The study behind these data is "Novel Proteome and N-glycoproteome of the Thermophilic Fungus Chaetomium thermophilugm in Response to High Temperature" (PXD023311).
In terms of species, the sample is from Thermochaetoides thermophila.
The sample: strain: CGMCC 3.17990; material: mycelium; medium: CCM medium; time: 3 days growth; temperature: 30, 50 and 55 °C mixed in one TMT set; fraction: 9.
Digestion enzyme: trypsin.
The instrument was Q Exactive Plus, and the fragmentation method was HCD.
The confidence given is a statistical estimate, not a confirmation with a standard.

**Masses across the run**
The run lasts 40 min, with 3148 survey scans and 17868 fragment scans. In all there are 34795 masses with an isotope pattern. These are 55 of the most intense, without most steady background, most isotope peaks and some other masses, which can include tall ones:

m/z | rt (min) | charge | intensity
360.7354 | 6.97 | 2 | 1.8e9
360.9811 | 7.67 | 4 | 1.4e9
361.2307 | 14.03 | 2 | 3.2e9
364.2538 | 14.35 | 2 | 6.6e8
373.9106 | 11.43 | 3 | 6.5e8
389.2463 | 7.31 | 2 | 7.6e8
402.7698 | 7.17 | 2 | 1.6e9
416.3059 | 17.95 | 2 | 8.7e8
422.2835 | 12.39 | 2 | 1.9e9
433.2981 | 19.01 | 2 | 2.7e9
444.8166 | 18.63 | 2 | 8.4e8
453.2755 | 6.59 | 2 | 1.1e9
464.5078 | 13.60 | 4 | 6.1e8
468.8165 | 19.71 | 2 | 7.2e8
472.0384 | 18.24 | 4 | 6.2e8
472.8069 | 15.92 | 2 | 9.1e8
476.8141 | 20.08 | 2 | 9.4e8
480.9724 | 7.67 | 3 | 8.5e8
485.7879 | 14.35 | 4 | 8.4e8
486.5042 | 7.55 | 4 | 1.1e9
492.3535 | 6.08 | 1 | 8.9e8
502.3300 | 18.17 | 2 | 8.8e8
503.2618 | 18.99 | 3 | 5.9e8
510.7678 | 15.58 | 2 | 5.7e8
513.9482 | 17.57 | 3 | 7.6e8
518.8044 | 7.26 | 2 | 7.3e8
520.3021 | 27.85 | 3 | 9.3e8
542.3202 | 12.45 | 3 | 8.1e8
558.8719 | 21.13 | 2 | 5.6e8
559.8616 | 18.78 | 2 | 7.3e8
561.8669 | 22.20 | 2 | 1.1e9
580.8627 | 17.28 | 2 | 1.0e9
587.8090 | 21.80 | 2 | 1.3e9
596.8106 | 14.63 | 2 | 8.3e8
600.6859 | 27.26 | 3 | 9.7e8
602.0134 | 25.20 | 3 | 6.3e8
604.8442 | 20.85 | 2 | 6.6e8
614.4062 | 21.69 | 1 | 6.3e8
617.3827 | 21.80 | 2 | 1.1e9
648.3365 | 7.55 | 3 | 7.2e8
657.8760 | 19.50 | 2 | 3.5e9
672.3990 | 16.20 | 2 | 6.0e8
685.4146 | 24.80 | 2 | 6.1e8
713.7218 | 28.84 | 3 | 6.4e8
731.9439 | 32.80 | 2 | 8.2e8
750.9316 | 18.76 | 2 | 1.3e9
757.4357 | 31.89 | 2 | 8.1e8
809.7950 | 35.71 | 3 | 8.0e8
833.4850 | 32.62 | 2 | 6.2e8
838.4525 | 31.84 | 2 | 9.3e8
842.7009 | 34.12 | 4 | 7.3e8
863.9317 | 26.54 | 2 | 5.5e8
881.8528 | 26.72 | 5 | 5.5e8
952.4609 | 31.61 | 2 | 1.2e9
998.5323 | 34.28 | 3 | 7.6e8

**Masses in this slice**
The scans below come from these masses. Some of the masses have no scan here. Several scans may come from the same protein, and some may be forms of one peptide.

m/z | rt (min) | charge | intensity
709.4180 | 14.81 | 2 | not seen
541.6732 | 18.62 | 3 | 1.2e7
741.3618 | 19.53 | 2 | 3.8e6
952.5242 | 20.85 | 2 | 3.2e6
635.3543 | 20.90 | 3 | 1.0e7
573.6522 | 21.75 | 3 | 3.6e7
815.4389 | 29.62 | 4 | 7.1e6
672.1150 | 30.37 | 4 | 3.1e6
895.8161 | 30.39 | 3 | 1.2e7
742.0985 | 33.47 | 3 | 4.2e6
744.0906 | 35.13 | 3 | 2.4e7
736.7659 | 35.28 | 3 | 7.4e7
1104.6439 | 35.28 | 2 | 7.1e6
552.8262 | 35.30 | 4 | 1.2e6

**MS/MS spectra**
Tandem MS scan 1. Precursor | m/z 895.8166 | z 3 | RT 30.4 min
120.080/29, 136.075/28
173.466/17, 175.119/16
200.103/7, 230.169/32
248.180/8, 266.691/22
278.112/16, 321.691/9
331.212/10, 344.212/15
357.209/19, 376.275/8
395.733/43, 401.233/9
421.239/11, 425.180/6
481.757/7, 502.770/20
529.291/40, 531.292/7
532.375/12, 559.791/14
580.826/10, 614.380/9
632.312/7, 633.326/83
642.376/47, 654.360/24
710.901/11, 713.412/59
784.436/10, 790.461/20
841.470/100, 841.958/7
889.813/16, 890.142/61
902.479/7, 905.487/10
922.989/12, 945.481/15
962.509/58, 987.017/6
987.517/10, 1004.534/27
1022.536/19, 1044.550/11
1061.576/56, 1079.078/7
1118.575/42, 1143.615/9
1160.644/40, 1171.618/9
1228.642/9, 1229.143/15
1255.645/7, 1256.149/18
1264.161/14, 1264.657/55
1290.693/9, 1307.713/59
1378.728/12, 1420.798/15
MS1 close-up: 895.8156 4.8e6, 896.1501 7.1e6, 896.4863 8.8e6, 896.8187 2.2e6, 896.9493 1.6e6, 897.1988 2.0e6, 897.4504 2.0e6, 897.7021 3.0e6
Assignments: y1 +R = 175.119, y2 +K(tmt) = 532.375, y2++ = 266.691, y3++ +E = 331.212, y4 +E = 790.461, y4++ = 395.733, y5 +D = 905.487, y6 +G = 962.509, y6++ = 481.757, y7 +V = 1061.576, y7++ = 531.292, y8 +V = 1160.644, y8++ = 580.826, y9 +F = 1307.713, y9++ = 654.360, y10 +I = 1420.798, y10++ = 710.901, y11++ +F = 784.436, y13++ +YN = 922.989, y14++ +Q = 987.017, y15++ +A = 1022.536, y16++ +L = 1079.078, y18++ +GQ = 1171.618, b1 +(tmt)-N = 344.212, b2 +G = 401.233, b3 +Q = 529.291, b4 +L = 642.376, b5 +A = 713.412, b6 +Q = 841.470, b7 +Y = 1004.534, b8 +N = 1118.575, b10 +FI = 1378.728, y6-NH3 = 945.481, y7-NH3 = 1044.550, y8-NH3 = 1143.615, y9-NH3 = 1290.693, a4 = 614.380, parent-H2O+++ = 889.813, parent-NH3+++ = 890.142, int(AQ) = 200.103, int(YN) = 278.112, int(YNF) = 425.180, imm. F = 120.080, imm. Y = 136.075, tag ion = 230.169, y14++ isotope = 987.517
Suggested sequence: (tmt)-NGQLAQYNFIFVVGDEEK(tmt)R - 99%

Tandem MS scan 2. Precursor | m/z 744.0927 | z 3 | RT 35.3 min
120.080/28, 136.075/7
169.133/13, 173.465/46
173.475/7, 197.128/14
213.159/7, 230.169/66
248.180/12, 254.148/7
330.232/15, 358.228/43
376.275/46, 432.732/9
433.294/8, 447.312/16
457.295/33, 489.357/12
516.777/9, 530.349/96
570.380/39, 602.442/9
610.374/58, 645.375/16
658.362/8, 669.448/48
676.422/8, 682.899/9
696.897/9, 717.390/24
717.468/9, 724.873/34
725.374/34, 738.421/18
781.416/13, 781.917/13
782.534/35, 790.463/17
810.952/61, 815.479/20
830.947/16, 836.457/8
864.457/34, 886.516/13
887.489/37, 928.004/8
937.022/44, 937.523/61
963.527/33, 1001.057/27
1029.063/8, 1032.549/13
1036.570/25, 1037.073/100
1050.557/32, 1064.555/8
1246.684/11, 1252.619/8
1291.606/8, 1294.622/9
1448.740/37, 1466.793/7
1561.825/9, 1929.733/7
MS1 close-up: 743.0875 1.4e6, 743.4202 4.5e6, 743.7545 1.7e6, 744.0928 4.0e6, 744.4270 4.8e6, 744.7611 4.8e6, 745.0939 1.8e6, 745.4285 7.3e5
Assignments: y1 +K(tmt) = 376.275, y2 +A = 447.312, y3 +Y = 610.374, y7 = 1064.555, y9 +GM = 1252.619, y11 +PV = 1448.740, y11++ = 724.873, y12 +I = 1561.825, y12++ = 781.416, y13++ +V = 830.947, y14++ +L = 887.489, y15++ +V = 937.022, b1 +(tmt)-Q = 358.228, b2 +V = 457.295, b3 +L = 570.380, b4 +V = 669.448, b5 +I = 782.534, a1 = 330.232, parent-NH3+++ = 738.421, int(PVG) = 254.148, imm. F = 120.080, imm. Y = 136.075, tag ion = 230.169, y11++ isotope = 725.374, y12++ isotope = 781.917, y15++ isotope = 937.523
Suggested sequence: (tmt)-QVLVIPVGMGFLDYAK(tmt) with a sodium ion in place of a proton (+21.982 Da); the site is not settled - 90%

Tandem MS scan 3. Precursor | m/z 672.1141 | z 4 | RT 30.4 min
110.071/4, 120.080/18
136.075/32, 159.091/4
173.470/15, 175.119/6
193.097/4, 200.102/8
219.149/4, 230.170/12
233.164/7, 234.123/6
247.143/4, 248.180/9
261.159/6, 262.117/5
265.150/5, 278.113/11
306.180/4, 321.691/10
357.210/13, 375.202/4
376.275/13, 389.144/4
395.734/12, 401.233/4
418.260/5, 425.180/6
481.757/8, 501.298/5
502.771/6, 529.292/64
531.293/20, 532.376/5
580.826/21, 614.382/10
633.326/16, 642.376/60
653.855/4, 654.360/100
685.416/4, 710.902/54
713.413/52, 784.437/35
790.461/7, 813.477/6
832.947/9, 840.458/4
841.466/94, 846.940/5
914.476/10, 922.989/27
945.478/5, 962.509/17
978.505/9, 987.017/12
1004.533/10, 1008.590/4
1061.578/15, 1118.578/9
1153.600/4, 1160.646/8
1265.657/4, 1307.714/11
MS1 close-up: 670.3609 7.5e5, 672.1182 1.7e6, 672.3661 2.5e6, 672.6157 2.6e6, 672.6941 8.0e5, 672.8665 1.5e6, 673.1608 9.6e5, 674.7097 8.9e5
The same neutral mass as scan 1, at another charge and at about the same time. Shared peaks include that scan's y8, y8++, y9, y9++, y10++, y11++, y13++ and y14++.
Assignments: y1 +R = 175.119, y2 +K(tmt) = 532.376, y4 +EE = 790.461, y4++ = 395.734, y6 +GD = 962.509, y6++ = 481.757, y7 +V = 1061.578, y7++ = 531.293, y8 +V = 1160.646, y8++ = 580.826, y9 +F = 1307.714, y9++ = 654.360, y10++ +I = 710.902, y11++ +F = 784.437, y13++ +YN = 922.989, y14++ +Q = 987.017, b2 +(tmt)-NG = 401.233, b3 +Q = 529.292, b4 +L = 642.376, b5 +A = 713.413, b6 +Q = 841.466, b7 +Y = 1004.533, b8 +N = 1118.578, y6-NH3 = 945.478, y12-NH3++ = 832.947, y13-NH3++ = 914.476, y14-NH3++ = 978.505, a3 = 501.298, a4 = 614.382, a5 = 685.416, a6 = 813.477, int(AQ) = 200.102, int(FV-CO) = 219.149, int(FI-CO) = 233.164, int(NF-CO) = 234.123, int(FV) = 247.143, int(FI) = 261.159, int(NF) = 262.117, int(YN) = 278.113, int(NFI) = 375.202, int(YNF) = 425.180, imm. F = 120.080, imm. Y = 136.075, tag ion = 230.170
Suggested sequence: (tmt)-NGQLAQYNFIFVVGDEEK(tmt)R - 99%

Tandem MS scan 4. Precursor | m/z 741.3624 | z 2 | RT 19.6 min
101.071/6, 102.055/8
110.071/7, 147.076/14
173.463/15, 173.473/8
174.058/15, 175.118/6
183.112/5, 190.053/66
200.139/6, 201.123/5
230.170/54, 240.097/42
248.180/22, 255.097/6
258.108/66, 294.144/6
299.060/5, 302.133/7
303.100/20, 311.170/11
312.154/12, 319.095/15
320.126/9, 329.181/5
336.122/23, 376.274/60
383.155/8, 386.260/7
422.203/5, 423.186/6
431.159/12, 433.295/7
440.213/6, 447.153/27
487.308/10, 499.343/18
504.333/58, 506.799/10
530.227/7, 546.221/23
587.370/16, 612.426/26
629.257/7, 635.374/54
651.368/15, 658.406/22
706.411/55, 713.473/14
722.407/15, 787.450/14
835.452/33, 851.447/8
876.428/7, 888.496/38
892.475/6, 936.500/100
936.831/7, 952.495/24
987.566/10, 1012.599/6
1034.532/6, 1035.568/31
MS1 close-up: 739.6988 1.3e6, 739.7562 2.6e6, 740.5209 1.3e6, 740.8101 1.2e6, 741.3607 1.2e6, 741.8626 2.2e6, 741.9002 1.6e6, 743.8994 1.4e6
Assignments: y1 +K(tmt) = 376.274, y2 +Q = 504.333, y3 +M = 635.374, y4 +A = 706.411, y5 +E = 835.452, y6 +T = 936.500, y7 +V = 1035.568, b1 +(ac)-M(ox) = 190.053, b2 +E = 319.095, b3 +Q = 447.153, b4 +V = 546.221, y2-NH3 = 487.308, b2-CH4SO = 255.097, b3-CH4SO = 383.155, b5-H2O = 629.257, int(VT-H2O) = 183.112, int(VT) = 201.123, int(EQ-H2O) = 240.097, int(EQ) = 258.108, int(TEA) = 302.133, int(QVT-H2O) = 311.170, int(QVT) = 329.181, imm. Q = 101.071, imm. E = 102.055, tag ion = 230.170
Suggested sequence: (ac)-M(ox)EQVTEAMQK(tmt) - 99%

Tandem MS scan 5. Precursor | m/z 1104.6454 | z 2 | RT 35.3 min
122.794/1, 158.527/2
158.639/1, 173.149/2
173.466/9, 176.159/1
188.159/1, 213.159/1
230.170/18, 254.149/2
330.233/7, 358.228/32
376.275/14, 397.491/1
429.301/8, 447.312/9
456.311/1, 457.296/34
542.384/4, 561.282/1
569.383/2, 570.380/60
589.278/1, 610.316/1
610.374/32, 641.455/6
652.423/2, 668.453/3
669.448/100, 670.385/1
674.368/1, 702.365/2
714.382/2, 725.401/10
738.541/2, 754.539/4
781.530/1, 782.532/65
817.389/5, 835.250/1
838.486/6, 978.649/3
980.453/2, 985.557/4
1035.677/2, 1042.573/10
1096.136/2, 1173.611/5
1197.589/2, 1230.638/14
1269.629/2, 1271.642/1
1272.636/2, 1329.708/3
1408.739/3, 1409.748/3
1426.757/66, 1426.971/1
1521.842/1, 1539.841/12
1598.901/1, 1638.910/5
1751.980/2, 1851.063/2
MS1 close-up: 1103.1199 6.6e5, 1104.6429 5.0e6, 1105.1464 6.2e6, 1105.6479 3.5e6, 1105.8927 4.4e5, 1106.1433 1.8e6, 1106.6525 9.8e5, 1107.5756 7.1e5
Relative to scan 2, this peptide measures about 21.98 Da lighter. Recurring here: that scan's b1, b2, b3, b4, b5, y1, y2 and y3. Moved by the same mass: that scan's y7 to 1042.573, y9 to 1230.638, y11 to 1426.757, y12 to 1539.841.
Assignments: y1 +K(tmt) = 376.275, y2 +A = 447.312, y3 +Y = 610.374, y4 +D = 725.401, y5 +L = 838.486, y6 +F = 985.557, y7 +G = 1042.573, y8 +M = 1173.611, y9 +G = 1230.638, y10 +V = 1329.708, y11 +P = 1426.757, y12 +I = 1539.841, y13 +V = 1638.910, y14 +L = 1751.980, y15 +V = 1851.063, b1 +(tmt)-Q = 358.228, b2 +V = 457.296, b3 +L = 570.380, b4 +V = 669.448, b5 +I = 782.532, b7 +PV = 978.649, b8 +G = 1035.677, b13 = 1598.901, y11-H2O = 1408.739, y12-H2O = 1521.842, b4-NH3 = 652.423, a1 = 330.233, a2 = 429.301, a3 = 542.384, a4 = 641.455, a5 = 754.539, parent-NH3++ = 1096.136, int(VL) = 213.159, int(PVG) = 254.149, int(PVGMGF) = 589.278, tag ion = 230.170, y11-H2O isotope = 1409.748
Suggested sequence: (tmt)-QVLVIPVGMGFLDYAK(tmt) - 99%

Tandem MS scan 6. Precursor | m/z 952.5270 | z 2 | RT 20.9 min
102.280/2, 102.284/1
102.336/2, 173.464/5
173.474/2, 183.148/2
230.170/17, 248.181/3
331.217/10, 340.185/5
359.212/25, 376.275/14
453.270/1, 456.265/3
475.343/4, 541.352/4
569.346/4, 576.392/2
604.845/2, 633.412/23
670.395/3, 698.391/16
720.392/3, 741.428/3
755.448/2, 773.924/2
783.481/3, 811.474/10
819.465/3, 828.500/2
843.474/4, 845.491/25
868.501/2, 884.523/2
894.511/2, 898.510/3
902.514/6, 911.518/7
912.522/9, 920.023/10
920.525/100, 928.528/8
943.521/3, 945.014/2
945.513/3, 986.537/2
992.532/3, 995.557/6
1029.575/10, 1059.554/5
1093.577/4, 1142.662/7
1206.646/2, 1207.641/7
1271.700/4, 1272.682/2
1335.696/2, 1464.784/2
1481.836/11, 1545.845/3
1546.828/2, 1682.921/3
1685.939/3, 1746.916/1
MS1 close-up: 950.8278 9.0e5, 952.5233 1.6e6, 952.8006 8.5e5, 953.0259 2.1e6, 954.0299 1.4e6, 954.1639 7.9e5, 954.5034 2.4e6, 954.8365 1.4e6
Assignments: y1 +K(tmt) = 376.275, y2 +V = 475.343, y3 +T = 576.392, y4 +G = 633.412, y6 +PD = 845.491, y7 +M(ox) = 992.532, y8 +T = 1093.577, y10 +EI = 1335.696, y12 +PI = 1545.845, b1 +(tmt)-E = 359.212, b2 +P = 456.265, b3 +I = 569.346, b4 +E = 698.391, b5 +I = 811.474, b6 +T = 912.522, b7 +M(ox) = 1059.554, y7-CH4SO = 928.528, y8-CH4SO = 1029.575, y9-CH4SO = 1142.662, y10-CH4SO = 1271.700, y12-CH4SO = 1481.836, b6-H2O = 894.511, b7-CH4SO = 995.557, b9-CH4SO = 1207.641, b12-CH4SO = 1464.784, a1 = 331.217, a3 = 541.352, a4 = 670.395, a5 = 783.481, a6 = 884.523, parent-CH4SO++ = 920.525, parent-H2O++ = 943.521, int(PIE) = 340.185, int(PIEI) = 453.270, tag ion = 230.170
Suggested sequence: (tmt)-EPIEITM(ox)PDGTVK(tmt) - 99%

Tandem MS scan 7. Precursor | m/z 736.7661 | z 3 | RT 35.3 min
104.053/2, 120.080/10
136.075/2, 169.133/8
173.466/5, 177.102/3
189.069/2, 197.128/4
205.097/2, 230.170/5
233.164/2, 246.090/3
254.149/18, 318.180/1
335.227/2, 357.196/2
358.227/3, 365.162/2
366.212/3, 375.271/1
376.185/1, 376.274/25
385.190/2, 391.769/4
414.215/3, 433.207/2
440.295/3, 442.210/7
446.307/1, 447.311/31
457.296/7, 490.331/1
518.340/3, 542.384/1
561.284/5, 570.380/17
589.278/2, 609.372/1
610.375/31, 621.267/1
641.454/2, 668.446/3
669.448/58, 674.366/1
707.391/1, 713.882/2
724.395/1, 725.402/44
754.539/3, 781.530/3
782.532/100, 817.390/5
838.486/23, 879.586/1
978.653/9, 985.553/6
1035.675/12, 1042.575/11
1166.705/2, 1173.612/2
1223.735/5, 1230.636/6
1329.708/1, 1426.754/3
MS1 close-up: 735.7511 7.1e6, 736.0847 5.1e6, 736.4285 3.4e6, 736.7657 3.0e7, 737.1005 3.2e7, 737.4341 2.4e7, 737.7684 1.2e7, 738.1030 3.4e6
The same neutral mass as scan 5, at another charge and at about the same time. The peaks in common include that scan's y4, y5, y6, y7, y8, y9, y10 and y11.
Assignments: y1 +K(tmt) = 376.274, y2 +A = 447.311, y3 +Y = 610.375, y4 +D = 725.402, y5 +L = 838.486, y6 +F = 985.553, y7 +G = 1042.575, y8 +M = 1173.612, y9 +G = 1230.636, y10 +V = 1329.708, y11 +P = 1426.754, y11++ = 713.882, b1 +(tmt)-Q = 358.227, b2 +V = 457.296, b3 +L = 570.380, b4 +V = 669.448, b5 +I = 782.532, b6 +P = 879.586, b7 +V = 978.653, b8 +G = 1035.675, b9 +M = 1166.705, b10 +G = 1223.735, y4-H2O = 707.391, a3 = 542.384, a4 = 641.454, a5 = 754.539, int(PV-CO) = 169.133, int(GF-CO) = 177.102, int(GM) = 189.069, int(PV) = 197.128, int(GF) = 205.097, int(GMG) = 246.090, int(PVG) = 254.149, int(GFL) = 318.180, int(FLD) = 376.185, int(PVGM) = 385.190, int(GFLD) = 433.207, int(PVGMG) = 442.210, int(PVGMGF) = 589.278, imm. M = 104.053, imm. F = 120.080, imm. Y = 136.075, tag ion = 230.170
Suggested sequence: (tmt)-QVLVIPVGMGFLDYAK(tmt) - 99%

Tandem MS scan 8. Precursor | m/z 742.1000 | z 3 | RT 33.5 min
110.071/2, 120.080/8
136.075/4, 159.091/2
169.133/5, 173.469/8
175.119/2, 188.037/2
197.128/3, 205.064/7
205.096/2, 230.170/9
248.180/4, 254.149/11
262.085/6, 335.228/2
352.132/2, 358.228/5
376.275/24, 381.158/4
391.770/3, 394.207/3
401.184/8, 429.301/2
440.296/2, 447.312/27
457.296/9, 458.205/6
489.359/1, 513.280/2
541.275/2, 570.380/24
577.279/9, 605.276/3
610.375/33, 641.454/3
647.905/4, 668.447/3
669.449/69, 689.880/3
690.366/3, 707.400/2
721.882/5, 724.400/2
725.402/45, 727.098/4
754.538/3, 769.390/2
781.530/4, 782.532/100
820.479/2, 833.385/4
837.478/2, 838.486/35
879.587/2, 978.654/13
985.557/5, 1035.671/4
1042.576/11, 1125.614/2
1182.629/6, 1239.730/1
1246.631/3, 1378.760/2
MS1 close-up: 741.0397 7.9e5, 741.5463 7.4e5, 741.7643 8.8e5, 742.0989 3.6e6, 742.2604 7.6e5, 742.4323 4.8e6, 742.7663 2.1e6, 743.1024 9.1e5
Relative to scan 7, the neutral mass is about 16.00 Da heavier. The peaks in common include scan 7's b8, y1, y2, y3, y4, y5, y6 and y7. Shifted by that mass, divided by the ion's charge: scan 7's b10 to 1239.730, y9 to 1246.631, y11++ to 721.882.
Assignments: y1 +K(tmt) = 376.275, y2 +A = 447.312, y3 +Y = 610.375, y4 +D = 725.402, y5 +L = 838.486, y6 +F = 985.557, y7 +G = 1042.576, y9 +GM(ox) = 1246.631, y11++ +PV = 721.882, b1 +(tmt)-Q = 358.228, b2 +V = 457.296, b3 +L = 570.380, b4 +V = 669.449, b5 +I = 782.532, b6 +P = 879.587, b7 +V = 978.654, b8 +G = 1035.671, b10 +M(ox)G = 1239.730, y5-H2O = 820.479, y7-NH3++ = 513.280, y8-CH4SO = 1125.614, y9-CH4SO = 1182.629, y11-CH4SO = 1378.760, y11-CH4SO++ = 689.880, a2 = 429.301, a4 = 641.454, a5 = 754.538, int(PV-CO) = 169.133, int(PV) = 197.128, int(GM(ox)) = 205.064, int(GF) = 205.096, int(PVG) = 254.149, int(GM(ox)G) = 262.085, int(M(ox)GF) = 352.132, int(PVGM(ox)) = 401.184, int(PVGM(ox)G) = 458.205, int(PVGM(ox)GF) = 605.276, imm. F = 120.080, imm. Y = 136.075, tag ion = 230.170
Suggested sequence: (tmt)-QVLVIPVGM(ox)GFLDYAK(tmt) - 99%

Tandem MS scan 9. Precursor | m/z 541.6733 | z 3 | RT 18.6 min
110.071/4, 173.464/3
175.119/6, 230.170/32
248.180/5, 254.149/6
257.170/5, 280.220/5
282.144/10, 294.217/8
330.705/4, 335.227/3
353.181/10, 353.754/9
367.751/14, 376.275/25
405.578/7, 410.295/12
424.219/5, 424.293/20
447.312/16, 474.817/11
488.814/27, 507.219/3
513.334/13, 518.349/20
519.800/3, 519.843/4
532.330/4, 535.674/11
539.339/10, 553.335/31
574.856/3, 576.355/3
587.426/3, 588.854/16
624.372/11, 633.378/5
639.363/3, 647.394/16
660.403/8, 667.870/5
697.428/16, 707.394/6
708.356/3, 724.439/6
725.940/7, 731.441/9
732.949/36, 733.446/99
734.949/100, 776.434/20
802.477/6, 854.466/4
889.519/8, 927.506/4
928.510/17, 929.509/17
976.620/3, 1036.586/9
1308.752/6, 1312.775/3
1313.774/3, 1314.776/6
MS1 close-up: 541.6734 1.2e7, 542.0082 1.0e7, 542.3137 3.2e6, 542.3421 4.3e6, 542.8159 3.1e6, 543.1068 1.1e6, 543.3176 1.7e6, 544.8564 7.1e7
Assignments: y1 +K(tmt) = 376.275, y2 +A = 447.312, y3 +A = 518.349, y4 +E = 647.394, y5 +E = 776.434, y6 +L = 889.519, y7 +F = 1036.586, b1 +(tmt)-K(tmt) = 587.426, b1++ = 294.217, b2++ +F = 367.751, b3++ +L = 424.293, b4 +E = 976.620, b4++ = 488.814, b5++ +E = 553.335, b6++ +A = 588.854, b7++ +A = 624.372, parent-H2O+++ = 535.674, tag ion = 230.170
Suggested sequence: (tmt)-K(tmt)FLEEAAK(tmt) - 99%

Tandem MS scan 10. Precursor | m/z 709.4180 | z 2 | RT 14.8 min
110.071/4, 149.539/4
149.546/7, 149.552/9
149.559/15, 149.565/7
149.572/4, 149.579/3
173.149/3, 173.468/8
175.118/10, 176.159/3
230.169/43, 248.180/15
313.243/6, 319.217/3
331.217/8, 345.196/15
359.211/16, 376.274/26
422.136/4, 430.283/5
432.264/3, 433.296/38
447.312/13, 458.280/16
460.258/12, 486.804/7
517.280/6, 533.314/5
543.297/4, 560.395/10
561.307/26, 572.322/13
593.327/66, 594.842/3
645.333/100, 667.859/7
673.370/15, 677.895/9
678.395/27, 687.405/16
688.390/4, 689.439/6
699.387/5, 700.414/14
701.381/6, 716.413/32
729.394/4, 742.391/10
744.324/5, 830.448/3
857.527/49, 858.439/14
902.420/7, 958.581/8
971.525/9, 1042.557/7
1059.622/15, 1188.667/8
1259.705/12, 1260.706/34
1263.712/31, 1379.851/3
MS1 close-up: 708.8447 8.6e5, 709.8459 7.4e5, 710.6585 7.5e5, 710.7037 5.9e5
Assignments: y1 +K(tmt) = 376.274, y2 +A = 447.312, y3 +I = 560.395, y4 +E = 689.439, y6 +PA = 857.527, y7 +T = 958.581, y8 +T = 1059.622, b1 +(tmt)-E = 359.211, b2 +T = 460.258, b3 +T = 561.307, b5 +PA = 729.394, b6 +E = 858.439, b7 +I = 971.525, b8 +A = 1042.557, y2-NH3 = 430.283, b3-H2O = 543.297, a1 = 331.217, a2 = 432.264, a3 = 533.314, a6 = 830.448, parent-H2O++ = 700.414, tag ion = 230.169
Suggested sequence: (tmt)-ETTPAEIAK(tmt) - 99%

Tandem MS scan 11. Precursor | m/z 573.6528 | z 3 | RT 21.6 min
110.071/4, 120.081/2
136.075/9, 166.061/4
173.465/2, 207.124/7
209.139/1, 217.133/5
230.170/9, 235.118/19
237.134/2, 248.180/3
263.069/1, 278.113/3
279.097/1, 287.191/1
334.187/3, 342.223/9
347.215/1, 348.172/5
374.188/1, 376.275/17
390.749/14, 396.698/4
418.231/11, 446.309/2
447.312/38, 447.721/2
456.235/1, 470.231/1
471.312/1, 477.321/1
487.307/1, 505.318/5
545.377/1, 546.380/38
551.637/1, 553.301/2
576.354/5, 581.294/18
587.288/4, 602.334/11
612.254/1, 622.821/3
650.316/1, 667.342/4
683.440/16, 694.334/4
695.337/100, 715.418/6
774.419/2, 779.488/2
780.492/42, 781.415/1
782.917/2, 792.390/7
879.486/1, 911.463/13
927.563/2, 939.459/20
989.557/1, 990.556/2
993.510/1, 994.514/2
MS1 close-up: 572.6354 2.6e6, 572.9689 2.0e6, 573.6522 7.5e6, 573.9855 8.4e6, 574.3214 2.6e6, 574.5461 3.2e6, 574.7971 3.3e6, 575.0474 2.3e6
Assignments: y1 +K(tmt) = 376.275, y2 +A = 447.312, y3 +V = 546.380, y4 +H = 683.440, y4++ = 342.223, y5 +P = 780.492, y5++ = 390.749, y6 +F = 927.563, b1 +(tmt)-G = 287.191, b2 +M = 418.231, b3 +Y = 581.294, b4 +N = 695.337, b5 +P = 792.390, b6 +F = 939.459, b8++ +PH = 587.288, a3 = 553.301, a4 = 667.342, a6 = 911.463, int(PH-CO) = 207.124, int(HV-CO) = 209.139, int(PH) = 235.118, int(HV) = 237.134, int(YN) = 278.113, int(PHV) = 334.187, imm. H = 110.071, imm. F = 120.081, imm. Y = 136.075, tag ion = 230.170
Suggested sequence: (tmt)-GMYNPFPHVAK(tmt) - 99%
Likely interfering peptide: (tmt)-SVADIYDM(ox)AEK(tmt), 3+, precursor 572.64. Ions: b3 = 487.307, y2 = 505.318, y3 = 576.354, b4 = 602.334, b5 = 715.418, b7 = 993.510

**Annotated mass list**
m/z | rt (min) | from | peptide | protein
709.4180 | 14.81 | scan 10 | (tmt)-ETTPAEIAK(tmt) | threonine--tRNA ligase (G0SB41)
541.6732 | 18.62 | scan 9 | (tmt)-K(tmt)FLEEAAK(tmt) | threonine--tRNA ligase (G0SB41)
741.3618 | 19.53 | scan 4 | (ac)-M(ox)EQVTEAMQK(tmt) | threonine--tRNA ligase (G0SB41)
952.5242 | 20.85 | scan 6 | (tmt)-EPIEITM(ox)PDGTVK(tmt) | threonine--tRNA ligase (G0SB41)
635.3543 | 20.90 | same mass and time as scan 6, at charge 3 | (tmt)-EPIEITM(ox)PDGTVK(tmt) | threonine--tRNA ligase (G0SB41)
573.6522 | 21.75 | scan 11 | (tmt)-GMYNPFPHVAK(tmt) | threonine--tRNA ligase (G0SB41)
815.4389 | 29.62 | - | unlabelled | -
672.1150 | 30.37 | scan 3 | (tmt)-NGQLAQYNFIFVVGDEEK(tmt)R | threonine--tRNA ligase (G0SB41)
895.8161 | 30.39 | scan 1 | (tmt)-NGQLAQYNFIFVVGDEEK(tmt)R | threonine--tRNA ligase (G0SB41)
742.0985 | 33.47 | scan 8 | (tmt)-QVLVIPVGM(ox)GFLDYAK(tmt) | threonine--tRNA ligase (G0SB41)
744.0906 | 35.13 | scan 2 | (tmt)-QVLVIPVGMGFLDYAK(tmt) + a sodium ion in place of a proton (+21.982 Da) (site open) | threonine--tRNA ligase (G0SB41)
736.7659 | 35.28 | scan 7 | (tmt)-QVLVIPVGMGFLDYAK(tmt) | threonine--tRNA ligase (G0SB41)
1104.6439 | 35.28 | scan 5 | (tmt)-QVLVIPVGMGFLDYAK(tmt) | threonine--tRNA ligase (G0SB41)
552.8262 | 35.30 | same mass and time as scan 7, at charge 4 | (tmt)-QVLVIPVGMGFLDYAK(tmt) | threonine--tRNA ligase (G0SB41)

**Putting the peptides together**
- Scans 1, 2, 3, 4, 5, 6, 7, 8, 9, 10 and 11: 7 peptides of threonine--tRNA ligase (CTHT_0048800, G0SB41, Chaetomium thermophilum). These scans cover residues 1-10, 70-82, 88-96, 305-312, 668-683, 711-729 and 767-777 of its 788 residues.